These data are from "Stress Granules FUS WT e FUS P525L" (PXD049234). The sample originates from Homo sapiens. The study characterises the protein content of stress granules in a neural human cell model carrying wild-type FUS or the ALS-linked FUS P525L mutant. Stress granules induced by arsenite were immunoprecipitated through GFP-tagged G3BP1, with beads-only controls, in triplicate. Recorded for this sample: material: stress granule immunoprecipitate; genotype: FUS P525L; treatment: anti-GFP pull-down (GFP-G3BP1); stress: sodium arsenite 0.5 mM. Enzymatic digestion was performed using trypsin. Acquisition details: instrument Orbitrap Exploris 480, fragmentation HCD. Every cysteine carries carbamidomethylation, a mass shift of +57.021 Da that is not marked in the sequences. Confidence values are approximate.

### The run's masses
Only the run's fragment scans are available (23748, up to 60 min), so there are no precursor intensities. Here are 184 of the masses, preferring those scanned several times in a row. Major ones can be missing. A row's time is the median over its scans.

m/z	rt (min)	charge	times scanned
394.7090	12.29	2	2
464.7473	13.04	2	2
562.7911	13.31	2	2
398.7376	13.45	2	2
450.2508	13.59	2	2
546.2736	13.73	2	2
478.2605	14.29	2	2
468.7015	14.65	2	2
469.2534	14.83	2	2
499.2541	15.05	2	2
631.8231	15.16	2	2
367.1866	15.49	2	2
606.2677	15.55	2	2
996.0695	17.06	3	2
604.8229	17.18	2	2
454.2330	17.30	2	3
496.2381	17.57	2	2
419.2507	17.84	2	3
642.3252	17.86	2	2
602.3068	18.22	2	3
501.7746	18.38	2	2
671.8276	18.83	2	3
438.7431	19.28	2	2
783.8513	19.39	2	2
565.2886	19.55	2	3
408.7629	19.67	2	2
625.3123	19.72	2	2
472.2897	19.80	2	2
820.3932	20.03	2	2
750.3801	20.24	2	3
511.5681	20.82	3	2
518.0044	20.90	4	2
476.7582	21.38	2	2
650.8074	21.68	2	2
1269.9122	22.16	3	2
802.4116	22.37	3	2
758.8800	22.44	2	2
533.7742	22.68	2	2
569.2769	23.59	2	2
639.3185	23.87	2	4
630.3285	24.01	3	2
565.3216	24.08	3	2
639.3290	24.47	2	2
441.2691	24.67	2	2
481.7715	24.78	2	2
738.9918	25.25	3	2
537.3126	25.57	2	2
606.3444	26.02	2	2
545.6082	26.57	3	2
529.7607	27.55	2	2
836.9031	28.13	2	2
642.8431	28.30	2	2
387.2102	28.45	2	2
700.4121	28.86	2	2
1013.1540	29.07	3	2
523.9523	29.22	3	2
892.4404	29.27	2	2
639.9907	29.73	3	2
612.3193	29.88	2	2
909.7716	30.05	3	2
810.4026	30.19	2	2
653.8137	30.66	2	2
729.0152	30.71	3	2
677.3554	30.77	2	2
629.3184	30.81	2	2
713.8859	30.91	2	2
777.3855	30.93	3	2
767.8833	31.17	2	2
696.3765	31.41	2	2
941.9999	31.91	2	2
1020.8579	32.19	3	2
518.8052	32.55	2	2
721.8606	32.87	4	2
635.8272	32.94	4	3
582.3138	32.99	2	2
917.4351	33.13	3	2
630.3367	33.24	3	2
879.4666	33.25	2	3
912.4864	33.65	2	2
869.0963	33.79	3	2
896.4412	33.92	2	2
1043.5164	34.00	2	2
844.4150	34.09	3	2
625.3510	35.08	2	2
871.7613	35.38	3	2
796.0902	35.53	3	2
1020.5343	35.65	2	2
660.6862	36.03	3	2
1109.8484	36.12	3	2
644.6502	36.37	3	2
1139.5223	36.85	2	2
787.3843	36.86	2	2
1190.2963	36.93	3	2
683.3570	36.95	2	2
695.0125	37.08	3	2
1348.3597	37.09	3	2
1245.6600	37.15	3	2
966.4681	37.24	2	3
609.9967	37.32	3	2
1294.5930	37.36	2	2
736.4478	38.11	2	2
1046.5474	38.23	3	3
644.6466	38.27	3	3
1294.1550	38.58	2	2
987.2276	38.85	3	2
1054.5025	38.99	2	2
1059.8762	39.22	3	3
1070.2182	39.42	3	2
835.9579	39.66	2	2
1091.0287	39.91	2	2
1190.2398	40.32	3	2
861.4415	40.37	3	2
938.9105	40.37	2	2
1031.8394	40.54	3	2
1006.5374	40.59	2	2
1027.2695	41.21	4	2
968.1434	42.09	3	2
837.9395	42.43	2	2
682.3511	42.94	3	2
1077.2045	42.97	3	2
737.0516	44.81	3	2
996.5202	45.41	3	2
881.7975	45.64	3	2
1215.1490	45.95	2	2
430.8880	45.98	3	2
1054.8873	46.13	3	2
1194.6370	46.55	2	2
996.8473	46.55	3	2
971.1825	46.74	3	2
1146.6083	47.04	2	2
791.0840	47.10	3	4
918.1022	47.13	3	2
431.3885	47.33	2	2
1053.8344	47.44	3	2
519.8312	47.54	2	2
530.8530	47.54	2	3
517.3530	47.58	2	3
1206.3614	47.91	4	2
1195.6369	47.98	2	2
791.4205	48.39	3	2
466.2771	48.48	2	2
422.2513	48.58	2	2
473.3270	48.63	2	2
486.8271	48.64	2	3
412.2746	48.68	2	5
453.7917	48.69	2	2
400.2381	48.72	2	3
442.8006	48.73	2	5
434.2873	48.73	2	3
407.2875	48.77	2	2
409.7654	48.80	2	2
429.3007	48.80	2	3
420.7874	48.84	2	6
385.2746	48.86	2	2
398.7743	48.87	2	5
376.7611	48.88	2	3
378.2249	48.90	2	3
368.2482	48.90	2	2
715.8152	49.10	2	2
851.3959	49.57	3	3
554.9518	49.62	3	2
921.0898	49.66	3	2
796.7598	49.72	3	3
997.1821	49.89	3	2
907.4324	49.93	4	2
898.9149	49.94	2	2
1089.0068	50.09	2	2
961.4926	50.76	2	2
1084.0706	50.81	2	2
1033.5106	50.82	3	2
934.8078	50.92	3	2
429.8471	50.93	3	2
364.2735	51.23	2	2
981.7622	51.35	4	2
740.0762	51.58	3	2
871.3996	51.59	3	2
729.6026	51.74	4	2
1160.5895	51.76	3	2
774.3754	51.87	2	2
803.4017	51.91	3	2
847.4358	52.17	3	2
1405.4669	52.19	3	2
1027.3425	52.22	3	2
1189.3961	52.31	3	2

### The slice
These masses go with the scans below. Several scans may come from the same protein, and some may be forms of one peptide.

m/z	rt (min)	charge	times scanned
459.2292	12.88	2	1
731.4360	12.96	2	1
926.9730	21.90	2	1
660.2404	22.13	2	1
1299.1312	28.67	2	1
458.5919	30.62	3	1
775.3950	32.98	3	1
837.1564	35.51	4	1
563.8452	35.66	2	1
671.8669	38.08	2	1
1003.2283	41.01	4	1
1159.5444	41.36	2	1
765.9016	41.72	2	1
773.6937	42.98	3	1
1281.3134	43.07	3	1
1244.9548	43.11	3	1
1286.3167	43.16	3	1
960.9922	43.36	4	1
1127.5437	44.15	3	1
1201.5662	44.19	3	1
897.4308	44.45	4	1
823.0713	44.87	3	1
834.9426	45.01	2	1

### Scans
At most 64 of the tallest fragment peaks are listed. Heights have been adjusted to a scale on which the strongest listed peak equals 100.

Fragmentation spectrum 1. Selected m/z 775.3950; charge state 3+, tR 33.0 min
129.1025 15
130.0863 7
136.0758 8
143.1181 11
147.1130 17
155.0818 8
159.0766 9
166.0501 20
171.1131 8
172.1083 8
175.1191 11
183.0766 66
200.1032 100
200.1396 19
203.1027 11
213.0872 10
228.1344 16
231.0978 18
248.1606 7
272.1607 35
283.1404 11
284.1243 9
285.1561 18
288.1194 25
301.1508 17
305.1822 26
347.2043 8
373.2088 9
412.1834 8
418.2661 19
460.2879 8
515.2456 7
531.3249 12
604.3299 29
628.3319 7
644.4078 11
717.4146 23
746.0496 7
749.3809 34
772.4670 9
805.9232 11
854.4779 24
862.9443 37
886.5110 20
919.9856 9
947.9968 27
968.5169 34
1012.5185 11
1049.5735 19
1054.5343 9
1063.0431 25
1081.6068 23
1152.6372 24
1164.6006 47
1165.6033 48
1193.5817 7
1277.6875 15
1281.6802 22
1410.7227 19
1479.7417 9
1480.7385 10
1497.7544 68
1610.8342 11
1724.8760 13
Interpretation: AQTEGINISEEALNHLGEIGTK
Posterior probability: 99%
Protein: RuvB-like 1 (RUVBL1, Q9Y265)
Explained peaks: 129.1025 (y(1)-H2O) | 130.0863 (y(1)-NH3) | 143.1181 (int. GI-CO) | 147.1130 (y(1)) | 171.1131 (int. GI) | 172.1083 (a(2)) | 183.0766 (b(2)-NH3) | 200.1032 (b(2)) | 200.1396 (int. IN-CO) | 203.1027 (int. TE-CO) | 213.0872 (int. TE-H2O) | 228.1344 (int. IN) | 231.0978 (int. TE) | 248.1606 (y(2)) | 283.1404 (b(3)-H2O) | 284.1243 (b(3)-NH3) | 285.1561 (int. GIN) | 288.1194 (int. TEG) | 301.1508 (b(3)) | 305.1822 (y(3)) | 412.1834 (b(4)-H2O) | 418.2661 (y(4)) | 604.3299 (y(6)) | 717.4146 (y(7)) | 749.3809 (y(14)^2+) | 805.9232 (y(15)^2+) | 854.4779 (y(8)) | 862.9443 (y(16)^2+) | 947.9968 (y(18)^2+) | 968.5169 (y(9)) | 1012.5185 (y(19)^2+) | 1054.5343 (y(20)-NH3^2+) | 1063.0431 (y(20)^2+) | 1081.6068 (y(10)) | 1152.6372 (y(11)) | 1281.6802 (y(12)) | 1410.7227 (y(13)) | 1479.7417 (y(14)-H2O) | 1480.7385 (y(14)-NH3) | 1497.7544 (y(14)) | 1610.8342 (y(15)) | 1724.8760 (y(16))
Further peaks fit a co-eluting peptide: TGLIDYNQLALTAR (2+), giving 159.0766 (b(2)) | 175.1191 (y(1)) | 272.1607 (b(3)) | 347.2043 (y(3)) | 460.2879 (y(4)) | 531.3249 (y(5)) | 644.4078 (y(6)) | 772.4670 (y(7)) | 886.5110 (y(8)) | 1049.5735 (y(9)) | 1164.6006 (y(10)) | 1277.6875 (y(11))

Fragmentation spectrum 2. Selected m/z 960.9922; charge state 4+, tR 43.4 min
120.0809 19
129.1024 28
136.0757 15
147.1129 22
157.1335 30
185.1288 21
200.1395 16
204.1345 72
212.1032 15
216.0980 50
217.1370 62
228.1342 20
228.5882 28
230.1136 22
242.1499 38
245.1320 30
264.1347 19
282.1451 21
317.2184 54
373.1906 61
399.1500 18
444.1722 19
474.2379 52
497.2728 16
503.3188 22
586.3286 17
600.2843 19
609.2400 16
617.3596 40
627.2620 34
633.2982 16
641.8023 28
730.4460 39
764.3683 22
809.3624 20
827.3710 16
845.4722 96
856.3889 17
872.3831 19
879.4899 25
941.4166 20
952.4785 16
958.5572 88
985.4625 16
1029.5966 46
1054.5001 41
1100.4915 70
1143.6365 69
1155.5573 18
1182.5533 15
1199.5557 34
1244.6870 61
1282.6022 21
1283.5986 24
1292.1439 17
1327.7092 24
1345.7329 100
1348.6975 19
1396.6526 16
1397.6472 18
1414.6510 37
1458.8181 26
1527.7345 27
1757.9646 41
Interpretation: MIQTPDADLDVTNIIQADEPTTLTTNALDLNSVLGK
Posterior probability: 99%
Protein: Aminoacyl tRNA synthase complex-interacting multifunctional protein 2 (AIMP2, Q13155)
Explained peaks: 129.1024 (y(1)-H2O) | 147.1129 (y(1)) | 157.1335 (int. AL-CO) | 185.1288 (int. AL) | 200.1395 (int. NI-CO) | 204.1345 (y(2)) | 212.1032 (int. QT-H2O) | 216.0980 (int. TN) | 217.1370 (a(2)) | 228.1342 (int. NI) | 230.1136 (int. QT) | 242.1499 (int. IQ) | 245.1320 (b(2)) | 317.2184 (y(3)) | 373.1906 (b(3)) | 399.1500 (int. PDAD) | 444.1722 (int. QADE) | 474.2379 (b(4)) | 503.3188 (y(5)) | 617.3596 (y(6)) | 627.2620 (int. PDADLD) | 730.4460 (y(7)) | 845.4722 (y(8)) | 872.3831 (b(8)) | 879.4899 (y(17)^2+) | 958.5572 (y(9)) | 985.4625 (b(9)) | 1029.5966 (y(10)) | 1100.4915 (b(10)) | 1143.6365 (y(11)) | 1199.5557 (b(11)) | 1244.6870 (y(12)) | 1282.6022 (b(12)-H2O) | 1283.5986 (b(12)-H2O isotope) | 1345.7329 (y(13)) | 1396.6526 (b(13)-H2O) | 1397.6472 (b(13)-H2O isotope) | 1414.6510 (b(13)) | 1458.8181 (y(14)) | 1527.7345 (b(14)) | 1757.9646 (y(17))

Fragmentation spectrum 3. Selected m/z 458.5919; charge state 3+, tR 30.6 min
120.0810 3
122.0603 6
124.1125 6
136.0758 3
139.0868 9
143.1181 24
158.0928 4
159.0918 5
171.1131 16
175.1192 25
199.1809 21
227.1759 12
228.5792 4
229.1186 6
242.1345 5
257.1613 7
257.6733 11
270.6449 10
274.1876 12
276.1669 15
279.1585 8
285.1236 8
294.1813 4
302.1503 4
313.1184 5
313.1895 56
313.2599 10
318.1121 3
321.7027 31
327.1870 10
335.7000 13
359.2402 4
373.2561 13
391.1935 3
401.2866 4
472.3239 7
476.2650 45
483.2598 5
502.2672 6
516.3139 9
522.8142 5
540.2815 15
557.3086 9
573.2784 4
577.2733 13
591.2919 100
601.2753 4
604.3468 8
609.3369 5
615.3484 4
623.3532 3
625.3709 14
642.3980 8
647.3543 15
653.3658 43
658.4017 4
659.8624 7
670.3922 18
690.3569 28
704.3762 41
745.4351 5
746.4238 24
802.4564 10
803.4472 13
Interpretation: QKLTAQVEELSK
Posterior probability: 65%
Protein: Isoform 2 of Nuclear mitotic apparatus protein 1 (NUMA1, Q14980-2), if the peptide is right
Explained peaks: 120.0810 (b(2)-H2O^2+) | 257.1613 (b(2)) | 327.1870 (b(6)-NH3^2+) | 335.7000 (b(6)^2+) | 476.2650 (y(4)) | 623.3532 (y(11)^2+) | 653.3658 (b(6)-NH3) | 670.3922 (b(6)) | 704.3762 (y(6))

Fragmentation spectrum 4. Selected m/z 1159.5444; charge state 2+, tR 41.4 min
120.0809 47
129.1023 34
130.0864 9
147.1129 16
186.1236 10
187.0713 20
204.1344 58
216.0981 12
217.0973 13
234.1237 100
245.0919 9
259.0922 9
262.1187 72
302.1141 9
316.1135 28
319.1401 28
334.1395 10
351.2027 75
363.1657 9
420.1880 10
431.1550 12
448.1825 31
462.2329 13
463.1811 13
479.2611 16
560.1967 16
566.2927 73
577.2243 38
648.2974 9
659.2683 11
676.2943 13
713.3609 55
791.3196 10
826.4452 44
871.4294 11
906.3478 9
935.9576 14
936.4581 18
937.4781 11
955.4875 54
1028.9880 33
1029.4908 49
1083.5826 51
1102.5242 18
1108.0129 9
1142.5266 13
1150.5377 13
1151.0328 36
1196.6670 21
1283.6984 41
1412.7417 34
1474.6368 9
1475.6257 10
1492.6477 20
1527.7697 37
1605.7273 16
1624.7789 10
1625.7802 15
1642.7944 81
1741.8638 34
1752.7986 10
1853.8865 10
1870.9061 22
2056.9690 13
Interpretation: NFGEEVDDESLKELFSQFGK
Posterior probability: 99%
Protein: Polyadenylate-binding protein 4 (PABPC4, Q13310)
Explained peaks: 120.0809 (immonium F) | 129.1023 (y(1)-H2O) | 130.0864 (y(1)-NH3) | 147.1129 (y(1)) | 186.1236 (y(2)-H2O) | 187.0713 (int. GE) | 204.1344 (y(2)) | 216.0981 (int. SQ) | 234.1237 (a(2)) | 245.0919 (b(2)-NH3) | 259.0922 (int. EE) | 262.1187 (b(2)) | 302.1141 (b(3)-NH3) | 316.1135 (int. GEE) | 319.1401 (b(3)) | 334.1395 (int. FGE) | 351.2027 (y(3)) | 363.1657 (int. FSQ) | 420.1880 (a(4)) | 431.1550 (b(4)-NH3) | 448.1825 (b(4)) | 462.2329 (y(4)-NH3) | 463.1811 (int. FGEE) | 479.2611 (y(4)) | 560.1967 (b(5)-NH3) | 566.2927 (y(5)) | 577.2243 (b(5)) | 648.2974 (a(6)) | 659.2683 (b(6)-NH3) | 676.2943 (b(6)) | 713.3609 (y(6)) | 791.3196 (b(7)) | 826.4452 (y(7)) | 871.4294 (y(15)^2+) | 906.3478 (b(8)) | 935.9576 (y(16)^2+) | 936.4581 (y(16)^2+ isotope) | 937.4781 (y(8)-H2O) | 955.4875 (y(8)) | 1028.9880 (y(18)^2+) | 1029.4908 (y(18)^2+ isotope) | 1083.5826 (y(9)) | 1102.5242 (y(19)^2+) | 1150.5377 (prec-H2O^2+) | 1151.0328 (prec-NH3^2+) | 1196.6670 (y(10)) | 1283.6984 (y(11)) | 1412.7417 (y(12)) | 1474.6368 (b(13)-H2O) | 1475.6257 (b(13)-NH3) | 1492.6477 (b(13)) | 1527.7697 (y(13)) | 1605.7273 (b(14)) | 1624.7789 (y(14)-H2O) | 1625.7802 (y(14)-NH3) | 1642.7944 (y(14)) | 1741.8638 (y(15)) | 1752.7986 (b(15)) | 1853.8865 (y(16)-NH3) | 1870.9061 (y(16)) | 2056.9690 (y(18))

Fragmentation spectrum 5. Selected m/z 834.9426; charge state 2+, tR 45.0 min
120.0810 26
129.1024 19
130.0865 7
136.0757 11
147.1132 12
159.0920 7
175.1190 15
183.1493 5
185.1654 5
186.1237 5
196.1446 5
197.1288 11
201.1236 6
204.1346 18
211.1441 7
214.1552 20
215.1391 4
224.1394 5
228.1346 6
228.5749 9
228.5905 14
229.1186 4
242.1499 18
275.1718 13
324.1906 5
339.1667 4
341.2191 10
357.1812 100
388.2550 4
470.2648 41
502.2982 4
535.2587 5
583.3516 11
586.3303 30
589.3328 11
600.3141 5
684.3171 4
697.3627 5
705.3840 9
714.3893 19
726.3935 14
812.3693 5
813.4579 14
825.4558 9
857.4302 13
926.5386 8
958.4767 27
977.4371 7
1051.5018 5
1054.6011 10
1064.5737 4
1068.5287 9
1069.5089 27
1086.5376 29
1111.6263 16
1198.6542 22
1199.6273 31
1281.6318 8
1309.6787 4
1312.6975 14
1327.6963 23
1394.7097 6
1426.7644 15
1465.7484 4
Interpretation: LFP[Oxidation]LIQ[Ammonia-loss]TMHSNLAGK
Posterior probability: 75%
Protein: Polyadenylate-binding protein 4 (PABPC4, Q13310), if the peptide is right
Explained peaks: 120.0810 (immonium F) | 129.1024 (y(1)-H2O) | 130.0865 (y(1)-NH3) | 147.1132 (y(1)) | 186.1237 (y(2)-H2O) | 204.1346 (y(2)) | 242.1499 (int. LAG) | 275.1718 (y(3)) | 388.2550 (y(4)) | 502.2982 (y(5)) | 535.2587 (y(10)^2+) | 589.3328 (y(6)) | 726.3935 (y(7)) | 857.4302 (y(8)) | 958.4767 (y(9)) | 1051.5018 (y(10)-H2O) | 1069.5089 (y(10)) | 1281.6318 (b(11)) | 1394.7097 (b(12)) | 1465.7484 (b(13))

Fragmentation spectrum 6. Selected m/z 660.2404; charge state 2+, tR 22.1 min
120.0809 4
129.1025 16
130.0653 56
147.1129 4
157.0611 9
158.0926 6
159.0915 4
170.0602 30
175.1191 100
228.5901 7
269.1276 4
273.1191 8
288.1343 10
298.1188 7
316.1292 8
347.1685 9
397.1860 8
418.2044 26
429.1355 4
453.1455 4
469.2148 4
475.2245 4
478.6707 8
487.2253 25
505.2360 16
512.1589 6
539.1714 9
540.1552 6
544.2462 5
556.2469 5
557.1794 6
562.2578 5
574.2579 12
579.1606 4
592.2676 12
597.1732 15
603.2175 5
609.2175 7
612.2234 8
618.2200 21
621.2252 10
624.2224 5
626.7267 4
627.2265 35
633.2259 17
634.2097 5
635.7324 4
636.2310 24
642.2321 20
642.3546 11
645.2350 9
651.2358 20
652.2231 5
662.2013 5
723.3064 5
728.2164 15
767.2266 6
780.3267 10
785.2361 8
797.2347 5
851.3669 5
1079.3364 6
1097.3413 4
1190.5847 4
Interpretation: no peptide assigned

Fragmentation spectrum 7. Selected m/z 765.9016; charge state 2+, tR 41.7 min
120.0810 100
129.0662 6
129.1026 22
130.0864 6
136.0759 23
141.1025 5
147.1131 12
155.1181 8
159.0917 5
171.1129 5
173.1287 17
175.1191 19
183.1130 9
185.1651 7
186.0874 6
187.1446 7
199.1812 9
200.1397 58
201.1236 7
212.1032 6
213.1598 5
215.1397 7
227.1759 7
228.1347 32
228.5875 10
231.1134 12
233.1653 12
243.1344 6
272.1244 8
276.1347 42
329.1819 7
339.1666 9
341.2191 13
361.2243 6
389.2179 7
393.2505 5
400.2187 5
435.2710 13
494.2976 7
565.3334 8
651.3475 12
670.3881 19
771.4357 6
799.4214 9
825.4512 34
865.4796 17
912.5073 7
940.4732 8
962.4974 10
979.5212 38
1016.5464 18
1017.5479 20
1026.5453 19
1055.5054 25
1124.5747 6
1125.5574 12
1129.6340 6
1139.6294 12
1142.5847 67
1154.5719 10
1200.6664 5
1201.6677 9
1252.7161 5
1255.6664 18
Interpretation: GAFIYNTLTDFIR
Posterior probability: 99%
Protein: Threonine--tRNA ligase 2, cytoplasmic (TARS3, A2RTX5)
Explained peaks: 120.0810 (immonium F) | 129.0662 (b(2)) | 136.0759 (immonium Y) | 175.1191 (y(1)) | 187.1446 (int. TL-CO) | 215.1397 (int. TL) | 276.1347 (b(3)) | 329.1819 (int. NTL) | 361.2243 (a(4)) | 389.2179 (b(4)) | 435.2710 (y(3)) | 651.3475 (y(5)) | 865.4796 (y(7)) | 962.4974 (y(8)-NH3) | 979.5212 (y(8)) | 1124.5747 (y(9)-H2O) | 1125.5574 (y(9)-NH3) | 1142.5847 (y(9)) | 1255.6664 (y(10))
Further peaks fit a co-eluting peptide: NIILEEGKEILVGDVGQTVDDPYATFVK (4+), giving 147.1131 (y(1)) | 228.1347 (b(2)) | 341.2191 (b(3)) | 393.2505 (y(3)) | 494.2976 (y(4)) | 565.3334 (y(5)) | 825.4512 (y(7)) | 940.4732 (y(8)) | 1026.5453 (b(9)) | 1055.5054 (y(9)) | 1139.6294 (b(10)) | 1154.5719 (y(10)) | 1252.7161 (b(11))

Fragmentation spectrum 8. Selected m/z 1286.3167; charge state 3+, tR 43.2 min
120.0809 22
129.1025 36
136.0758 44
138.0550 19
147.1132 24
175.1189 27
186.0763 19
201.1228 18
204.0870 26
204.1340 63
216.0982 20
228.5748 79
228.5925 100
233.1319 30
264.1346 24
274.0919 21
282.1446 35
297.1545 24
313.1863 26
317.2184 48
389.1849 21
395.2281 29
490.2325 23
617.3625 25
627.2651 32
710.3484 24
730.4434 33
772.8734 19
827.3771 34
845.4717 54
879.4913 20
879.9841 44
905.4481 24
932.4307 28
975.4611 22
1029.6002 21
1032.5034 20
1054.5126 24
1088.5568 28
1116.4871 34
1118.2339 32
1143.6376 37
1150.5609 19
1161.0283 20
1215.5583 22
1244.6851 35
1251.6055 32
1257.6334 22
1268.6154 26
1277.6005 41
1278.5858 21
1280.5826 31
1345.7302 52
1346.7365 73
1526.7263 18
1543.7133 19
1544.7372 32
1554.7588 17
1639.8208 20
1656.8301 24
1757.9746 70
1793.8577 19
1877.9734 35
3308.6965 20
Relative to scan 2, the neutral mass is about 15.99 Da heavier. The peaks in common include that scan's y(7), y(8), y(10), y(11), y(12), y(13), y(17) and y(17)^2+. Shifted by that mass: scan 2's b(3) to 389.1849, b(4) to 490.2325, b(10) to 1116.4871, b(11) to 1215.5583.
Interpretation: M[Oxidation]IQTPDADLDVTNIIQADEPTTLTTNALDLNSVLGK
Posterior probability: 90%
Protein: Aminoacyl tRNA synthase complex-interacting multifunctional protein 2 (AIMP2, Q13155)
Explained peaks: 129.1025 (y(1)-H2O) | 147.1132 (y(1)) | 204.1340 (y(2)) | 233.1319 (a(2)) | 313.1863 (int. IQA) | 317.2184 (y(3)) | 389.1849 (b(3)) | 490.2325 (b(4)) | 617.3625 (y(6)) | 627.2651 (int. PDADLD) | 730.4434 (y(7)) | 845.4717 (y(8)) | 879.4913 (y(17)^2+) | 1029.6002 (y(10)) | 1116.4871 (b(10)) | 1143.6376 (y(11)) | 1215.5583 (b(11)) | 1244.6851 (y(12)) | 1345.7302 (y(13)) | 1346.7365 (y(13) isotope) | 1656.8301 (b(15)) | 1757.9746 (y(17))

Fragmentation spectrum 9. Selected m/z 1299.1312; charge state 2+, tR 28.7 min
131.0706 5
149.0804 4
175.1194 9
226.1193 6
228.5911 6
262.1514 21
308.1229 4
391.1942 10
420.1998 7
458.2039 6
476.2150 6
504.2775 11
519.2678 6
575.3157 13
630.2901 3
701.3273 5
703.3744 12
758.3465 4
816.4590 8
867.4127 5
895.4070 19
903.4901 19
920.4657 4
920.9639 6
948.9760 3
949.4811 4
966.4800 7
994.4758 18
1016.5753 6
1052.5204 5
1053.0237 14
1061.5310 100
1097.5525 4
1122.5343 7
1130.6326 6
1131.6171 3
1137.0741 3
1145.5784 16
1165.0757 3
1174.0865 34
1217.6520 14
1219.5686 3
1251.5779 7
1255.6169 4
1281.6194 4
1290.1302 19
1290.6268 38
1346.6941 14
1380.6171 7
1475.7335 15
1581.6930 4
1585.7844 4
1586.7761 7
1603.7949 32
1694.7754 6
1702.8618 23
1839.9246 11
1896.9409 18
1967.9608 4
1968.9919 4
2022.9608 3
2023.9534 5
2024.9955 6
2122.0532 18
Interpretation: SYGPAPGAGHVQEESNLSLQALESR
Posterior probability: 99%
Protein: Aminoacyl tRNA synthase complex-interacting multifunctional protein 2 (AIMP2, Q13155)
Explained peaks: 175.1194 (y(1)) | 226.1193 (int. GPA) | 262.1514 (y(2)) | 308.1229 (b(3)) | 391.1942 (y(3)) | 420.1998 (int. PGAGH) | 458.2039 (b(5)-H2O) | 476.2150 (b(5)) | 504.2775 (y(4)) | 519.2678 (int. PGAGHV) | 575.3157 (y(5)) | 630.2901 (b(7)) | 701.3273 (b(8)) | 703.3744 (y(6)) | 758.3465 (b(9)) | 816.4590 (y(7)) | 867.4127 (a(10)) | 895.4070 (b(10)) | 903.4901 (y(8)) | 920.4657 (y(16)^2+) | 920.9639 (y(16)^2+ isotope) | 948.9760 (y(17)^2+) | 949.4811 (y(17)^2+ isotope) | 966.4800 (a(11)) | 994.4758 (b(11)) | 1016.5753 (y(9)) | 1052.5204 (y(20)-H2O^2+) | 1053.0237 (y(20)-NH3^2+) | 1061.5310 (y(20)^2+) | 1122.5343 (b(12)) | 1145.5784 (y(22)^2+) | 1165.0757 (y(23)-H2O^2+) | 1174.0865 (y(23)^2+) | 1217.6520 (y(11)) | 1251.5779 (b(13)) | 1255.6169 (y(24)^2+) | 1290.1302 (prec-H2O^2+) | 1290.6268 (prec-NH3^2+) | 1346.6941 (y(12)) | 1380.6171 (b(14)) | 1475.7335 (y(13)) | 1581.6930 (b(16)) | 1585.7844 (y(14)-H2O) | 1586.7761 (y(14)-NH3) | 1603.7949 (y(14)) | 1694.7754 (b(17)) | 1702.8618 (y(15)) | 1839.9246 (y(16)) | 1896.9409 (y(17)) | 2022.9608 (b(20)) | 2023.9534 (b(20) isotope) | 2024.9955 (y(19)) | 2122.0532 (y(20))

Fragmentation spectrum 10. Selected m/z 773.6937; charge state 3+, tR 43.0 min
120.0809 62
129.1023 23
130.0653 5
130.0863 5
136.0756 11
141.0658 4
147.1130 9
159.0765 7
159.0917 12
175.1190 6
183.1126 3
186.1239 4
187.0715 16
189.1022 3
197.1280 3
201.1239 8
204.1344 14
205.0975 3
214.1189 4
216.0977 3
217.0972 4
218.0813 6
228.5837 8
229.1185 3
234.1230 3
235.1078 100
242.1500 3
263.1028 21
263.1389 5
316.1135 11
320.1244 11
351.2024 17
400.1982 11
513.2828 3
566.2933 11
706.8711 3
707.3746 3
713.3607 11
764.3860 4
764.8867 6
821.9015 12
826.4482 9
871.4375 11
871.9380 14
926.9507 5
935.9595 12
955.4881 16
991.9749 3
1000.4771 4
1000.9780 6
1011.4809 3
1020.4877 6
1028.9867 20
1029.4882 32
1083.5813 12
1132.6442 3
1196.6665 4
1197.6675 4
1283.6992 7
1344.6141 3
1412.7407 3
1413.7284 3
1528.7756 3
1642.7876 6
Against scan 4, this peptide measures about 0.99 Da heavier. The peaks in common include scan 4's y(9), y(10), y(11), y(12), y(14), y(15)^2+, y(16)^2+ and y(18)^2+. Shifted by that mass: that scan's b(2) to 263.1028, b(3) to 320.1244.
Interpretation: N[Deamidated]FGEEVDDESLKELFSQFGK
Posterior probability: 98%
Protein: Polyadenylate-binding protein 4 (PABPC4, Q13310)
Explained peaks: 120.0809 (immonium F) | 129.1023 (y(1)-H2O) | 130.0863 (y(1)-NH3) | 147.1130 (y(1)) | 159.0765 (int. GE-CO) | 183.1126 (int. SL-H2O) | 186.1239 (y(2)-H2O) | 187.0715 (int. GE) | 201.1239 (int. SL) | 204.1344 (y(2)) | 205.0975 (int. FG) | 216.0977 (int. SQ) | 229.1185 (int. EV) | 235.1078 (a(2)) | 263.1028 (b(2)) | 316.1135 (int. GEE) | 320.1244 (b(3)) | 351.2024 (y(3)) | 566.2933 (y(5)) | 706.8711 (y(12)^2+) | 707.3746 (y(12)^2+ isotope) | 713.3607 (y(6)) | 764.3860 (y(13)^2+) | 764.8867 (y(13)^2+ isotope) | 821.9015 (y(14)^2+) | 826.4482 (y(7)) | 871.4375 (y(15)^2+) | 871.9380 (y(15)^2+ isotope) | 926.9507 (y(16)-H2O^2+) | 935.9595 (y(16)^2+) | 955.4881 (y(8)) | 1000.4771 (y(17)^2+) | 1000.9780 (y(17)^2+ isotope) | 1028.9867 (y(18)^2+) | 1029.4882 (y(18)^2+ isotope) | 1083.5813 (y(9)) | 1196.6665 (y(10)) | 1197.6675 (y(10) isotope) | 1283.6992 (y(11)) | 1412.7407 (y(12)) | 1642.7876 (y(14))

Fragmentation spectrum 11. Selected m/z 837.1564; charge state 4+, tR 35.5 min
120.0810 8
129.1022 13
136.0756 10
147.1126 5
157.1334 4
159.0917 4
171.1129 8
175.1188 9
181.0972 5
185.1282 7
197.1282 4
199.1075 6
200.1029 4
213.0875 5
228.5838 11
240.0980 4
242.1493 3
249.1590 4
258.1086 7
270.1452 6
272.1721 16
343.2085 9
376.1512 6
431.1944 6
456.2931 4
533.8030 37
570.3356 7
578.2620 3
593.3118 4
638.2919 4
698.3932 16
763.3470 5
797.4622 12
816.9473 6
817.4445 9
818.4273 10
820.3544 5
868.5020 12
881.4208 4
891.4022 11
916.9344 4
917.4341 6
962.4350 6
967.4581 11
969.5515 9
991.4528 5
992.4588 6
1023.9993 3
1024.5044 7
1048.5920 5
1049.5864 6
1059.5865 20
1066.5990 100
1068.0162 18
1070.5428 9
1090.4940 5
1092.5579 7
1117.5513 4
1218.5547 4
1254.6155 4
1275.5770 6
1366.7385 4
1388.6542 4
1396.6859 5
Interpretation: LAMDFGGAGAAQQGLTDSCQSGGVPTAVQNLAPR
Posterior probability: 99%
Protein: Polyadenylate-binding protein 4 (PABPC4, Q13310)
Explained peaks: 120.0810 (immonium F) | 157.1334 (a(2)) | 171.1129 (int. GL) | 175.1188 (y(1)) | 181.0972 (int. PT-H2O) | 185.1282 (b(2)) | 197.1282 (int. VP) | 199.1075 (int. PT) | 200.1029 (int. AQ) | 270.1452 (int. PTA) | 272.1721 (y(2)) | 343.2085 (y(3)) | 431.1944 (b(4)) | 456.2931 (y(4)) | 533.8030 (y(10)^2+) | 570.3356 (y(5)) | 578.2620 (b(5)) | 698.3932 (y(6)) | 763.3470 (b(8)) | 797.4622 (y(7)) | 868.5020 (y(8)) | 891.4022 (b(10)) | 962.4350 (b(11)) | 969.5515 (y(9)) | 1048.5920 (y(10)-H2O) | 1049.5864 (y(10)-H2O isotope) | 1066.5990 (y(10)) | 1090.4940 (b(12)) | 1218.5547 (b(13)) | 1254.6155 (y(25)-H2O^2+) | 1275.5770 (b(14)) | 1366.7385 (y(14)) | 1388.6542 (b(15))

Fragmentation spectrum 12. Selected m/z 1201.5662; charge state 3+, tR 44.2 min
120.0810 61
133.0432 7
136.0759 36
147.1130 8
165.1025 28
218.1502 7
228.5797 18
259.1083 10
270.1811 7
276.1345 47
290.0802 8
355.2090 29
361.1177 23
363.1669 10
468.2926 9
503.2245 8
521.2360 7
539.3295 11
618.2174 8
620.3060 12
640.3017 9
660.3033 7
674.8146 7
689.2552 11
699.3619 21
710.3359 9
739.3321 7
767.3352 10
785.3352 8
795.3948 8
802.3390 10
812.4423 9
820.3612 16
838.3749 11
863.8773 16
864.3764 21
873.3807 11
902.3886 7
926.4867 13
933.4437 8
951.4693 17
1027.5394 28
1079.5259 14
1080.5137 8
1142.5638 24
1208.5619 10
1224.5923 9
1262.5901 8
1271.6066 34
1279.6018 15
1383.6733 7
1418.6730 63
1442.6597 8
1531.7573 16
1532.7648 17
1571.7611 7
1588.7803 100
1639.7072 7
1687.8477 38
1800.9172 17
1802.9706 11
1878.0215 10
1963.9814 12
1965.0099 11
Interpretation: FQSSAVM[Oxidation]ALQEACEAYLVGLFEDTNLCAIHAK
Posterior probability: 99%
Protein: Histone H3.1 (H3C1, P68431)
Explained peaks: 120.0810 (immonium F) | 133.0432 (immonium C(cam)) | 136.0759 (immonium Y) | 147.1130 (y(1)) | 218.1502 (y(2)) | 259.1083 (b(2)-NH3) | 270.1811 (int. LVG) | 276.1345 (b(2)) | 290.0802 (int. CE) | 355.2090 (y(3)) | 361.1177 (int. EAC) | 363.1669 (b(3)) | 468.2926 (y(4)) | 503.2245 (b(5)-H2O) | 521.2360 (b(5)) | 539.3295 (y(5)) | 620.3060 (b(6)) | 699.3619 (y(6)) | 767.3352 (b(7)) | 812.4423 (y(7)) | 820.3612 (b(8)-H2O) | 838.3749 (b(8)) | 926.4867 (y(8)) | 933.4437 (b(9)-H2O) | 951.4693 (b(9)) | 1027.5394 (y(9)) | 1079.5259 (b(10)) | 1142.5638 (y(10)) | 1208.5619 (b(11)) | 1262.5901 (y(22)^2+) | 1271.6066 (y(11)) | 1279.6018 (b(12)) | 1418.6730 (y(12)) | 1531.7573 (y(13)) | 1532.7648 (y(13) isotope) | 1571.7611 (y(14)-NH3) | 1588.7803 (y(14)) | 1639.7072 (b(15)) | 1687.8477 (y(15)) | 1800.9172 (y(16)) | 1963.9814 (y(17))

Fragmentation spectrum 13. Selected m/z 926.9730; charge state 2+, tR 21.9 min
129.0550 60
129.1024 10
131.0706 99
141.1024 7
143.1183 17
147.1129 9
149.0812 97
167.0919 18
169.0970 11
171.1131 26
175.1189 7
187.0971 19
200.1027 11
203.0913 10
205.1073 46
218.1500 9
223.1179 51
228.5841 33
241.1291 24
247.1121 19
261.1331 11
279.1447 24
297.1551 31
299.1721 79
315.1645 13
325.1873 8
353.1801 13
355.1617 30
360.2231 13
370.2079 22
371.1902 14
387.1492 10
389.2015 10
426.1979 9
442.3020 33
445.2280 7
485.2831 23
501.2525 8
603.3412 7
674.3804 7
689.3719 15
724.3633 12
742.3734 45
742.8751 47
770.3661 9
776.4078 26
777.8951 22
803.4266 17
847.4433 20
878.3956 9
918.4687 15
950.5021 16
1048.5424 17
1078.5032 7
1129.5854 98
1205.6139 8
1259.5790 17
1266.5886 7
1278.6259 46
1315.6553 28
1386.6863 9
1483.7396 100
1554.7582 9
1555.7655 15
Interpretation: GLQAPAGEPTQEASGVAAAK
Posterior probability: 99%
Protein: ATP-binding cassette sub-family D member 1 (ABCD1, P33897)
Explained peaks: 129.1024 (y(1)-H2O) | 143.1183 (a(2)) | 147.1129 (y(1)) | 171.1131 (b(2)) | 218.1500 (y(2)) | 297.1551 (int. QAP) | 299.1721 (b(3)) | 315.1645 (int. ASGV) | 353.1801 (b(4)-NH3) | 355.1617 (int. PAGE) | 360.2231 (y(4)) | 370.2079 (b(4)) | 603.3412 (y(7)) | 674.3804 (y(8)) | 724.3633 (b(8)) | 742.3734 (y(16)^2+) | 742.8751 (y(16)^2+ isotope) | 777.8951 (y(17)^2+) | 803.4266 (y(9)) | 918.4687 (prec-NH3^2+) | 1129.5854 (y(12)) | 1315.6553 (y(14)) | 1386.6863 (y(15)) | 1483.7396 (y(16))

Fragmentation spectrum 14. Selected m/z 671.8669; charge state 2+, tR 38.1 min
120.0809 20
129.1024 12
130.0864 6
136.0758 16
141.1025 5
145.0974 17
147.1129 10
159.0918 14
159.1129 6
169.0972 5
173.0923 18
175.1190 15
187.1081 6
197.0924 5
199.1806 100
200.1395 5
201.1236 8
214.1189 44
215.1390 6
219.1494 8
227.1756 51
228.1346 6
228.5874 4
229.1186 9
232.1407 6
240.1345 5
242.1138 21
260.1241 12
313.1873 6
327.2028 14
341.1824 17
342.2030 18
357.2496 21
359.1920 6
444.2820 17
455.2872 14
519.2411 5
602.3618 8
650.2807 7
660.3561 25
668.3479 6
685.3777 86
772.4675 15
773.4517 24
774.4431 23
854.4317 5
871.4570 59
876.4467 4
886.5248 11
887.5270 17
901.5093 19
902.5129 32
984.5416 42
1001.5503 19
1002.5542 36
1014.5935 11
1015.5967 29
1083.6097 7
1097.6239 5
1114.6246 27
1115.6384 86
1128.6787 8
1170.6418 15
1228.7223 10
Interpretation: TASVLWPWINR
Posterior probability: 99%
Protein: Interleukin-1 receptor-associated kinase 1 (IRAK1, P51617)
Explained peaks: 145.0974 (a(2)) | 159.0918 (immonium W) | 173.0923 (b(2)) | 175.1190 (y(1)) | 242.1138 (b(3)-H2O) | 260.1241 (b(3)) | 341.1824 (b(4)-H2O) | 359.1920 (b(4)) | 668.3479 (y(5)-NH3) | 685.3777 (y(5)) | 854.4317 (y(6)-NH3) | 871.4570 (y(6)) | 984.5416 (y(7)) | 1083.6097 (y(8)) | 1170.6418 (y(9))
Further peaks fit a co-eluting peptide: IILDLISESPIK (2+), giving 147.1129 (y(1)) | 227.1756 (b(2)) | 357.2496 (y(3)) | 444.2820 (y(4)) | 455.2872 (b(4)) | 660.3561 (y(6)) | 886.5248 (y(8)) | 1001.5503 (y(9))

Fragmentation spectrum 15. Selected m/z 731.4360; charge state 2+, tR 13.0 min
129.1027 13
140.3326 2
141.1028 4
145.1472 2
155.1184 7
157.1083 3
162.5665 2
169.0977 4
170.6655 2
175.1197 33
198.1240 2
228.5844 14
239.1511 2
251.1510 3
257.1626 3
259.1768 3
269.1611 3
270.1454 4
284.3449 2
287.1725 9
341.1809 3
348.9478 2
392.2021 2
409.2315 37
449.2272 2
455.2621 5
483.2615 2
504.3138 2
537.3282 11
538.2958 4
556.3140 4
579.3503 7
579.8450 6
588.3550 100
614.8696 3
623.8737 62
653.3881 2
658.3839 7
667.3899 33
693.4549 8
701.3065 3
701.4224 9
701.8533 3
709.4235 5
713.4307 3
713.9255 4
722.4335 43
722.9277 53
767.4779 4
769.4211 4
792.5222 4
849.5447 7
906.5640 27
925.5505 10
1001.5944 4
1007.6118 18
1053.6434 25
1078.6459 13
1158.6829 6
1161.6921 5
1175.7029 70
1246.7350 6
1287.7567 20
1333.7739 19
Interpretation: KSAPATGGVK[Dimethyl]KPHR
Posterior probability: 90%
Protein: Histone H3.1 (H3C1, P68431) (or a close relative)
Explained peaks: 141.1028 (int. AP-CO) | 157.1083 (y(1)-H2O) | 169.0977 (int. AP) | 175.1197 (y(1)) | 198.1240 (b(2)-H2O) | 259.1768 (a(3)) | 269.1611 (b(3)-H2O) | 270.1454 (b(3)-NH3) | 287.1725 (b(3)) | 341.1809 (int. APAT) | 392.2021 (y(3)-NH3) | 409.2315 (y(3)) | 455.2621 (b(5)) | 504.3138 (y(9)^2+) | 537.3282 (y(4)) | 538.2958 (b(6)-H2O) | 556.3140 (b(6)) | 579.3503 (y(11)-H2O^2+) | 579.8450 (y(11)-NH3^2+) | 588.3550 (y(11)^2+) | 614.8696 (y(12)-H2O^2+) | 623.8737 (y(12)^2+) | 658.3839 (y(13)-H2O^2+) | 667.3899 (y(13)^2+) | 693.4549 (y(5)) | 722.4335 (prec-H2O^2+) | 722.9277 (prec-NH3^2+) | 769.4211 (b(9)) | 792.5222 (y(6)) | 849.5447 (y(7)) | 906.5640 (y(8)) | 925.5505 (b(10)) | 1007.6118 (y(9)) | 1053.6434 (b(11)) | 1078.6459 (y(10)) | 1158.6829 (y(11)-NH3) | 1175.7029 (y(11)) | 1246.7350 (y(12)) | 1287.7567 (b(13)) | 1333.7739 (y(13))

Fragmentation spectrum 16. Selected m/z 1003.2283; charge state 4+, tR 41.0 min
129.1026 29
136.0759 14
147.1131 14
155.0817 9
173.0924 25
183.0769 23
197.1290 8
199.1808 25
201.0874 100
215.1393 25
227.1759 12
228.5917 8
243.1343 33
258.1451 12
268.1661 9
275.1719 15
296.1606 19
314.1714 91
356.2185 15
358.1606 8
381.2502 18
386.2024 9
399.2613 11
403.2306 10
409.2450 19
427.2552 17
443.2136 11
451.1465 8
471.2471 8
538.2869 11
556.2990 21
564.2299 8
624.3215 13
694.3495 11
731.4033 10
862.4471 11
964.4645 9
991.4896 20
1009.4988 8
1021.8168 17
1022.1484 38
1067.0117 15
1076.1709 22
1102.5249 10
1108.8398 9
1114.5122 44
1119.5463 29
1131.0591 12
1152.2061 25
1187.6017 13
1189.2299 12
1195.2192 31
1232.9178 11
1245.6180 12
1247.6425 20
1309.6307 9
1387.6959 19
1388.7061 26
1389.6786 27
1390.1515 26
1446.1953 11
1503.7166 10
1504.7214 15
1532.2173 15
Interpretation: EALIEIDYGDLCEDLKDAQAEEEIKQEMNTLQQK
Posterior probability: 99%
Protein: Structural maintenance of chromosomes protein 1A (SMC1A, Q14683)
Explained peaks: 129.1026 (y(1)-H2O) | 136.0759 (immonium Y) | 147.1131 (y(1)) | 173.0924 (a(2)) | 183.0769 (b(2)-H2O) | 197.1290 (int. TL-H2O) | 199.1808 (int. LI-CO) | 201.0874 (b(2)) | 215.1393 (int. TL) | 227.1759 (int. LI) | 243.1343 (int. IE) | 258.1451 (y(2)-NH3) | 275.1719 (y(2)) | 296.1606 (b(3)-H2O) | 314.1714 (b(3)) | 356.2185 (int. LIE) | 358.1606 (int. EID) | 386.2024 (y(3)-NH3) | 399.2613 (a(4)) | 403.2306 (y(3)) | 409.2450 (b(4)-H2O) | 427.2552 (b(4)) | 451.1465 (int. DYGD) | 471.2471 (int. IEID) | 538.2869 (b(5)-H2O) | 556.2990 (b(5)) | 624.3215 (y(10)^2+) | 731.4033 (y(6)) | 862.4471 (y(7)) | 964.4645 (b(25)^3+) | 991.4896 (y(8)) | 1009.4988 (y(17)^2+) | 1021.8168 (y(26)^3+) | 1022.1484 (y(26)^3+ isotope) | 1067.0117 (y(18)^2+) | 1076.1709 (y(27)^3+) | 1102.5249 (y(9)-NH3) | 1114.5122 (y(28)^3+) | 1119.5463 (y(9)) | 1131.0591 (y(19)^2+) | 1152.2061 (y(29)^3+) | 1187.6017 (y(20)^2+) | 1195.2192 (y(30)^3+) | 1232.9178 (y(31)^3+) | 1247.6425 (y(10)) | 1309.6307 (y(22)^2+) | 1503.7166 (y(25)^2+) | 1532.2173 (y(26)^2+)

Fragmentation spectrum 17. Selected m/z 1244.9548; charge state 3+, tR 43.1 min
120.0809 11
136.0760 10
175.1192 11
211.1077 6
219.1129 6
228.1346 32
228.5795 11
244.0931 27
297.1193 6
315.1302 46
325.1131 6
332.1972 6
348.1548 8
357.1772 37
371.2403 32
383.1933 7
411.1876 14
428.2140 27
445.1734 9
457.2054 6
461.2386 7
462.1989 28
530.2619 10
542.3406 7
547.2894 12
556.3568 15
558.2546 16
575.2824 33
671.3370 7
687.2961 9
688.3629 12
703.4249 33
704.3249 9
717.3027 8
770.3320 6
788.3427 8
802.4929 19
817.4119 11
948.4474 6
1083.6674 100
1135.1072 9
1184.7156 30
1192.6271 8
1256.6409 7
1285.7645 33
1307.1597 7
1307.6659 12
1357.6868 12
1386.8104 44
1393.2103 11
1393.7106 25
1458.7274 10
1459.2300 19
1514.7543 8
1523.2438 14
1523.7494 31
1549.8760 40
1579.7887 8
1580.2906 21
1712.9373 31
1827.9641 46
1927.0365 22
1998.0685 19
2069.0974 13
Interpretation: INEAFIEMATTEDAQAAVDYYTTTPALVFGKPVR
Posterior probability: 99%
Protein: Matrin-3 (MATR3, P43243)
Explained peaks: 120.0809 (immonium F) | 136.0760 (immonium Y) | 175.1192 (y(1)) | 211.1077 (b(2)-NH3) | 219.1129 (int. AF) | 228.1346 (b(2)) | 244.0931 (int. NE) | 297.1193 (int. NEA-H2O) | 315.1302 (int. NEA) | 332.1972 (int. AFI) | 348.1548 (int. EAF) | 357.1772 (b(3)) | 371.2403 (y(3)) | 411.1876 (b(4)-NH3) | 428.2140 (b(4)) | 461.2386 (int. EAFI) | 462.1989 (int. NEAF) | 542.3406 (y(10)^2+) | 547.2894 (a(5)) | 556.3568 (y(5)) | 558.2546 (b(5)-NH3) | 575.2824 (b(5)) | 671.3370 (b(6)-NH3) | 688.3629 (b(6)) | 703.4249 (y(6)) | 802.4929 (y(7)) | 817.4119 (b(7)) | 948.4474 (b(8)) | 1083.6674 (y(10)) | 1184.7156 (y(11)) | 1256.6409 (y(23)^2+) | 1285.7645 (y(12)) | 1307.1597 (y(24)^2+) | 1307.6659 (y(24)^2+ isotope) | 1357.6868 (y(25)^2+) | 1386.8104 (y(13)) | 1393.2103 (y(26)^2+) | 1393.7106 (y(26)^2+ isotope) | 1458.7274 (y(27)^2+) | 1459.2300 (y(27)^2+ isotope) | 1523.2438 (y(28)^2+) | 1523.7494 (y(28)^2+ isotope) | 1549.8760 (y(14)) | 1579.7887 (y(29)^2+) | 1580.2906 (y(29)^2+ isotope) | 1712.9373 (y(15)) | 1827.9641 (y(16)) | 1927.0365 (y(17)) | 1998.0685 (y(18)) | 2069.0974 (y(19))

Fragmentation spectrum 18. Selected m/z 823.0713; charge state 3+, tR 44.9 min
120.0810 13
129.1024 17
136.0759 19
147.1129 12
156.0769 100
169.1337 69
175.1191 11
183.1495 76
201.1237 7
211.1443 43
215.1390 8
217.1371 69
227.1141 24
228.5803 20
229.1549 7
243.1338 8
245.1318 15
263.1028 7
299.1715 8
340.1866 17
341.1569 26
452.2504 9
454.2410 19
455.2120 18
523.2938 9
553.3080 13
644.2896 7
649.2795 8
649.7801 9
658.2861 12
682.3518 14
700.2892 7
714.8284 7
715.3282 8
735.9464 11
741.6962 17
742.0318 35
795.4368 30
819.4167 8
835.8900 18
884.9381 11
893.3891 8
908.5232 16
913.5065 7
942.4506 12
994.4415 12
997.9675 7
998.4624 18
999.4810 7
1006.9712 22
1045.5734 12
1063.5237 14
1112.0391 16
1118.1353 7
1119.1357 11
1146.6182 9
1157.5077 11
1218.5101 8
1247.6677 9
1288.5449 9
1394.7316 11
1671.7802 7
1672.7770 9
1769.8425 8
Interpretation: IMPLEDMNEFTTHILEVINAH
Posterior probability: 99%
Protein: Replication protein A 32 kDa subunit (RPA2, P15927)
Explained peaks: 120.0810 (immonium F) | 156.0769 (y(1)) | 183.1495 (int. PL-CO) | 211.1443 (int. PL) | 215.1390 (int. LE-CO) | 217.1371 (a(2)) | 227.1141 (y(2)) | 243.1338 (int. LE) | 245.1318 (b(2)) | 299.1715 (int. INA) | 340.1866 (int. PLE) | 341.1569 (y(3)) | 454.2410 (y(4)) | 455.2120 (int. PLED) | 523.2938 (y(9)^2+) | 553.3080 (y(5)) | 682.3518 (y(6)) | 741.6962 (y(19)^3+) | 742.0318 (y(19)^3+ isotope) | 795.4368 (y(7)) | 819.4167 (y(14)^2+) | 884.9381 (y(15)^2+) | 908.5232 (y(8)) | 942.4506 (y(16)^2+) | 997.9675 (y(17)-H2O^2+) | 1006.9712 (y(17)^2+) | 1045.5734 (y(9)) | 1063.5237 (y(18)^2+) | 1112.0391 (y(19)^2+) | 1146.6182 (y(10)) | 1247.6677 (y(11)) | 1394.7316 (y(12)) | 1672.7770 (b(14))

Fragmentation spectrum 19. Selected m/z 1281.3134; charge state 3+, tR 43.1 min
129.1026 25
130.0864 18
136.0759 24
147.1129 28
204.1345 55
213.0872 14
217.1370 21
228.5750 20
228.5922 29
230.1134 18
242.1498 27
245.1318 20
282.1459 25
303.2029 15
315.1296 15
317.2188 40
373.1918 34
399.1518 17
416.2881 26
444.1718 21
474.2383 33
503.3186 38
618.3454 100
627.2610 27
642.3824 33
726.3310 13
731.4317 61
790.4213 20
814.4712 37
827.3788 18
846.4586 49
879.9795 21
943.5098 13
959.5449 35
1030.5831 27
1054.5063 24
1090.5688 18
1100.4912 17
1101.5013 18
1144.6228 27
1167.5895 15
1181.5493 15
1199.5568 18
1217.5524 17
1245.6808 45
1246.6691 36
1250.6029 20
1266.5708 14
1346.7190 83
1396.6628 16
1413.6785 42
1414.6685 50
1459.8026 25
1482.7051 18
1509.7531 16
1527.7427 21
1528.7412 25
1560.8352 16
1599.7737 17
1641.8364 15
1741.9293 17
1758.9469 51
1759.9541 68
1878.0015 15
Compared with scan 2, this peptide measures about 0.98 Da heavier. Recurring here: that scan's b(10), b(11), b(13), b(14), y(1), y(2), y(3) and y(5). Moved by the same mass: scan 2's y(6) to 618.3454, y(7) to 731.4317, y(8) to 846.4586, y(9) to 959.5449, y(10) to 1030.5831.
Interpretation: MIQTPDADLDVTNIIQADEPTTLTTNALDLN[Deamidated]SVLGK
Posterior probability: 99%
Protein: Aminoacyl tRNA synthase complex-interacting multifunctional protein 2 (AIMP2, Q13155)
Explained peaks: 129.1026 (y(1)-H2O) | 130.0864 (y(1)-NH3) | 147.1129 (y(1)) | 204.1345 (y(2)) | 213.0872 (int. PD) | 217.1370 (a(2)) | 230.1134 (int. QT) | 242.1498 (int. IQ) | 245.1318 (b(2)) | 315.1296 (int. QAD) | 317.2188 (y(3)) | 373.1918 (b(3)) | 399.1518 (int. PDAD) | 416.2881 (y(4)) | 444.1718 (int. QADE) | 474.2383 (b(4)) | 503.3186 (y(5)) | 618.3454 (y(6)) | 627.2610 (int. PDADLD) | 731.4317 (y(7)) | 846.4586 (y(8)) | 879.9795 (y(17)^2+) | 959.5449 (y(9)) | 1030.5831 (y(10)) | 1100.4912 (b(10)) | 1101.5013 (b(10) isotope) | 1144.6228 (y(11)) | 1181.5493 (b(11)-H2O) | 1199.5568 (b(11)) | 1245.6808 (y(12)) | 1346.7190 (y(13)) | 1414.6685 (b(13)) | 1459.8026 (y(14)) | 1527.7427 (b(14)) | 1528.7412 (b(14) isotope) | 1560.8352 (y(15)) | 1741.9293 (y(17)-NH3) | 1758.9469 (y(17)) | 1759.9541 (y(17) isotope)

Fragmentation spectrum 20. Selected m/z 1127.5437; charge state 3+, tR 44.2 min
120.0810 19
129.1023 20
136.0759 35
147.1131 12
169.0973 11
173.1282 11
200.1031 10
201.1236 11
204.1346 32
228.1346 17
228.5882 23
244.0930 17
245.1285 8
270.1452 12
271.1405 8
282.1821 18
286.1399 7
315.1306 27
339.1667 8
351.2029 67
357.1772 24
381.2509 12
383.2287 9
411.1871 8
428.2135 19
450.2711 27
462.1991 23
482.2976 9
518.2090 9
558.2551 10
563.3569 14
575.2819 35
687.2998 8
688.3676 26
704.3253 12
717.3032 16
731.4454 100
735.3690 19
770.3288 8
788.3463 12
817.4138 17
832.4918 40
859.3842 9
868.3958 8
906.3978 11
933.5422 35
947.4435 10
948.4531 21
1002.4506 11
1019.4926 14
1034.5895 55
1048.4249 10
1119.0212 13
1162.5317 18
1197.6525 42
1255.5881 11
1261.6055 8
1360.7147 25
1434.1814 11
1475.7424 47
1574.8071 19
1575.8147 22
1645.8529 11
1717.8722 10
Compared with scan 17, this peptide measures about 352.23 Da lighter. Shared peaks include that scan's b(2), b(3), b(4), b(5), b(6), b(7) and b(8). Moved by the same mass: scan 17's y(7) to 450.2711 (y(4) here), y(10) to 731.4454 (y(7) here), y(11) to 832.4918 (y(8) here), y(12) to 933.5422 (y(9) here), y(13) to 1034.5895 (y(10) here).
Interpretation: INEAFIEMATTEDAQAAVDYYTTTPALVFGK
Posterior probability: 99%
Protein: Matrin-3 (MATR3, P43243)
Explained peaks: 120.0810 (immonium F) | 129.1023 (y(1)-H2O) | 136.0759 (immonium Y) | 147.1131 (y(1)) | 169.0973 (int. PA) | 200.1031 (int. AQ) | 204.1346 (y(2)) | 228.1346 (b(2)) | 244.0930 (int. NE) | 270.1452 (int. TPA) | 271.1405 (int. AQA) | 282.1821 (y(5)^2+) | 286.1399 (int. AVD) | 315.1306 (int. NEA) | 339.1667 (b(3)-H2O) | 351.2029 (y(3)) | 357.1772 (b(3)) | 381.2509 (int. PALV) | 383.2287 (int. TPAL) | 411.1871 (b(4)-NH3) | 428.2135 (b(4)) | 450.2711 (y(4)) | 462.1991 (int. NEAF) | 558.2551 (b(5)-NH3) | 563.3569 (y(5)) | 575.2819 (b(5)) | 688.3676 (b(6)) | 731.4454 (y(7)) | 817.4138 (b(7)) | 832.4918 (y(8)) | 933.5422 (y(9)) | 948.4531 (b(8)) | 1019.4926 (b(9)) | 1034.5895 (y(10)) | 1197.6525 (y(11)) | 1360.7147 (y(12)) | 1475.7424 (y(13)) | 1574.8071 (y(14)) | 1575.8147 (y(14) isotope) | 1645.8529 (y(15))

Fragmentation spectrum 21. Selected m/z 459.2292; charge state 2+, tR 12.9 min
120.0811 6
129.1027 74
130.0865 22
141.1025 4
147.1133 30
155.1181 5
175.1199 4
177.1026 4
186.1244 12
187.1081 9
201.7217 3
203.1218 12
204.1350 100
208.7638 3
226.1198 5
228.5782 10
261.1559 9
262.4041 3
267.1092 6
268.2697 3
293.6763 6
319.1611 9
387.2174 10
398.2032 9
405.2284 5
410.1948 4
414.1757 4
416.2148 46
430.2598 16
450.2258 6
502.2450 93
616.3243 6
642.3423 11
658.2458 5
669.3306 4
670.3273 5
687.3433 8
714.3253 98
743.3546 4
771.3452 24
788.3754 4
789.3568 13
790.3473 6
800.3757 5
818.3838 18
Interpretation: VMRDPN[Deamidated]GK
Posterior probability: 99%
Protein: Polyadenylate-binding protein 4 (PABPC4, Q13310)
Explained peaks: 129.1027 (y(1)-H2O) | 130.0865 (y(1)-NH3) | 147.1133 (y(1)) | 186.1244 (y(2)-H2O) | 187.1081 (y(2)-NH3) | 203.1218 (a(2)) | 204.1350 (y(2)) | 319.1611 (y(3)) | 387.2174 (b(3)) | 398.2032 (y(4)-H2O) | 416.2148 (y(4)) | 450.2258 (prec-H2O^2+) | 502.2450 (b(4)) | 669.3306 (y(6)-H2O) | 687.3433 (y(6)) | 714.3253 (b(6)) | 743.3546 (a(7)) | 771.3452 (b(7)) | 800.3757 (y(7)-H2O) | 818.3838 (y(7))

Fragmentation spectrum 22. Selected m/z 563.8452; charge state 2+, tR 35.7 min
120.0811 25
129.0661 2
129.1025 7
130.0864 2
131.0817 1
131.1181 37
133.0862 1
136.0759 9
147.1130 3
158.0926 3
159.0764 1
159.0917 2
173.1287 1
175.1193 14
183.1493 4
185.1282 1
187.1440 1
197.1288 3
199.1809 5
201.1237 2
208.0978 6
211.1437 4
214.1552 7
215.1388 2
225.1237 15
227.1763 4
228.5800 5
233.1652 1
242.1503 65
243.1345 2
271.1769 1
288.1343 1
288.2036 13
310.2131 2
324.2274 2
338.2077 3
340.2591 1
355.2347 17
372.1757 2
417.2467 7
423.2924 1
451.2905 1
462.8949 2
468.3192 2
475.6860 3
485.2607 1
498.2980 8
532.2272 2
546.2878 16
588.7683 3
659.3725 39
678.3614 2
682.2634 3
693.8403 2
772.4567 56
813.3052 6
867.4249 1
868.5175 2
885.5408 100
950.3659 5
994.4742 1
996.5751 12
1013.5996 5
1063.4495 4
Interpretation: LQLLLEELR
Posterior probability: 99%
Protein: Centrosomal protein of 83 kDa (CEP83, Q9Y592)
Explained peaks: 158.0926 (y(1)-NH3) | 175.1193 (y(1)) | 199.1809 (int. LL-CO) | 214.1552 (a(2)) | 215.1388 (int. LE-CO) | 225.1237 (b(2)-NH3) | 227.1763 (int. LL) | 242.1503 (b(2)) | 243.1345 (int. LE) | 271.1769 (y(2)-NH3) | 288.2036 (y(2)) | 338.2077 (b(3)-NH3) | 340.2591 (int. LLL) | 355.2347 (b(3)) | 372.1757 (int. LEE) | 417.2467 (y(3)) | 451.2905 (b(4)-NH3) | 468.3192 (b(4)) | 485.2607 (int. LLEE) | 498.2980 (y(8)-H2O^2+) | 546.2878 (y(4)) | 659.3725 (y(5)) | 772.4567 (y(6)) | 868.5175 (y(7)-NH3) | 885.5408 (y(7)) | 996.5751 (y(8)-NH3) | 1013.5996 (y(8))

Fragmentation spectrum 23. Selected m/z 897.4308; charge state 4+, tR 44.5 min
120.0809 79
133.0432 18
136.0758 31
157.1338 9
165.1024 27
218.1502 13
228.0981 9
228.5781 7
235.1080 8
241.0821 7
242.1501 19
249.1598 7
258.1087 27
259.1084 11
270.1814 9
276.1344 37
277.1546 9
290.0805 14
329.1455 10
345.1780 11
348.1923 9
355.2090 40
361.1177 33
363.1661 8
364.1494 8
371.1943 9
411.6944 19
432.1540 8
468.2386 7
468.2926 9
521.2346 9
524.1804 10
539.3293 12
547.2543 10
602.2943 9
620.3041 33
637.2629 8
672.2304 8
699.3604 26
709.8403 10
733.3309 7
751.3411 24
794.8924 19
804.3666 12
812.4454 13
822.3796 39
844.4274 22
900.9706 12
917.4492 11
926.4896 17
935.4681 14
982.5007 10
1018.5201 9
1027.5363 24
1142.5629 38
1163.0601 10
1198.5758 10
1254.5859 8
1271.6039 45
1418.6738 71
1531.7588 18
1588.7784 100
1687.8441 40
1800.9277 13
Relative to scan 12, this peptide measures about 15.98 Da lighter. The peaks in common include that scan's y(9), y(10), y(11), y(12), y(13), y(14), y(15) and y(16). Shifted by that mass: that scan's b(7) to 751.3411, b(8) to 822.3796, b(9) to 935.4681.
Interpretation: FQSSAVMALQEACEAYLVGLFEDTNLCAIHAK
Posterior probability: 99%
Protein: Histone H3.1 (H3C1, P68431)
Explained peaks: 120.0809 (immonium F) | 133.0432 (immonium C(cam)) | 136.0758 (immonium Y) | 218.1502 (y(2)) | 235.1080 (int. AY) | 242.1501 (int. LQ) | 249.1598 (int. YL-CO) | 258.1087 (int. QE) | 259.1084 (b(2)-NH3) | 270.1814 (int. LVG) | 276.1344 (b(2)) | 277.1546 (int. YL) | 290.0805 (int. CE) | 329.1455 (int. QEA) | 345.1780 (int. SSAV) | 348.1923 (int. AYL) | 355.2090 (y(3)) | 361.1177 (int. EAC) | 363.1661 (b(3)) | 364.1494 (int. EAY) | 371.1943 (int. LQE) | 432.1540 (int. ACEA) | 468.2926 (y(4)) | 521.2346 (b(5)) | 524.1804 (int. CEAY) | 539.3293 (y(5)) | 602.2943 (b(6)-H2O) | 620.3041 (b(6)) | 699.3604 (y(6)) | 709.8403 (y(12)^2+) | 733.3309 (b(7)-H2O) | 751.3411 (b(7)) | 794.8924 (y(14)^2+) | 804.3666 (b(8)-H2O) | 812.4454 (y(7)) | 822.3796 (b(8)) | 844.4274 (y(15)^2+) | 900.9706 (y(16)^2+) | 917.4492 (b(9)-H2O) | 926.4896 (y(8)) | 935.4681 (b(9)) | 982.5007 (y(17)^2+) | 1027.5363 (y(9)) | 1142.5629 (y(10)) | 1254.5859 (y(11)-NH3) | 1271.6039 (y(11)) | 1418.6738 (y(12)) | 1531.7588 (y(13)) | 1588.7784 (y(14)) | 1687.8441 (y(15)) | 1800.9277 (y(16))

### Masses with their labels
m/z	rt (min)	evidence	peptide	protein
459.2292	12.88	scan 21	VMRDPN[Deamidated]GK	PABPC4
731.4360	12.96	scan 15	KSAPATGGVK[Dimethyl]KPHR	H3C1 (or a close relative)
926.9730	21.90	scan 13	GLQAPAGEPTQEASGVAAAK	ABCD1
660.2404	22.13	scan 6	unassigned	-
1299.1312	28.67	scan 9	SYGPAPGAGHVQEESNLSLQALESR	AIMP2
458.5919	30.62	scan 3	QKLTAQVEELSK (uncertain)	NUMA1, if the peptide is right
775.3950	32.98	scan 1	AQTEGINISEEALNHLGEIGTK	RUVBL1
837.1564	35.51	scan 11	LAMDFGGAGAAQQGLTDSCQSGGVPTAVQNLAPR	PABPC4
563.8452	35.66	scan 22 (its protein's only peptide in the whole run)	LQLLLEELR	CEP83 (rests on one peptide)
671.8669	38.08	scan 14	TASVLWPWINR	IRAK1
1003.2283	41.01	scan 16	EALIEIDYGDLCEDLKDAQAEEEIKQEMNTLQQK	SMC1A
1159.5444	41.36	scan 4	NFGEEVDDESLKELFSQFGK	PABPC4
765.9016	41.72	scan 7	GAFIYNTLTDFIR	TARS3
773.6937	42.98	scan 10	N[Deamidated]FGEEVDDESLKELFSQFGK	PABPC4
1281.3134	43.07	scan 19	MIQTPDADLDVTNIIQADEPTTLTTNALDLN[Deamidated]SVLGK	AIMP2
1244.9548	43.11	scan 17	INEAFIEMATTEDAQAAVDYYTTTPALVFGKPVR	MATR3
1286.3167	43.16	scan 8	M[Oxidation]IQTPDADLDVTNIIQADEPTTLTTNALDLNSVLGK	AIMP2
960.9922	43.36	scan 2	MIQTPDADLDVTNIIQADEPTTLTTNALDLNSVLGK	AIMP2
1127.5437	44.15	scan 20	INEAFIEMATTEDAQAAVDYYTTTPALVFGK	MATR3
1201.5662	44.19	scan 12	FQSSAVM[Oxidation]ALQEACEAYLVGLFEDTNLCAIHAK	H3C1
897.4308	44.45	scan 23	FQSSAVMALQEACEAYLVGLFEDTNLCAIHAK	H3C1
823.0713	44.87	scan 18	IMPLEDMNEFTTHILEVINAH	RPA2
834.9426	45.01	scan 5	LFP[Oxidation]LIQ[Ammonia-loss]TMHSNLAGK (uncertain)	PABPC4, if the peptide is right

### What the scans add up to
- Scans 2, 8, 9 and 19: 2 peptides of Aminoacyl tRNA synthase complex-interacting multifunctional protein 2 (AIMP2, Q13155). These scans cover residues 34-58 and 79-114 of its 320 residues.
- Scans 4, 10, 11 and 21: 3 peptides of Polyadenylate-binding protein 4 (PABPC4, Q13310). These scans cover residues 197-216, 222-229 and 476-509 of its 644 residues. Scan 5 may belong here too.
- Scans 12, 15 and 23: 2 peptides of Histone H3.1 (H3C1, P68431). These scans cover residues 28-41 and 85-116 of its 136 residues. 1 of the peptides could also come from a close relative.
- Scans 17 and 20: 2 peptides of Matrin-3 (MATR3, P43243). These scans cover residues 434-467 of its 847 residues.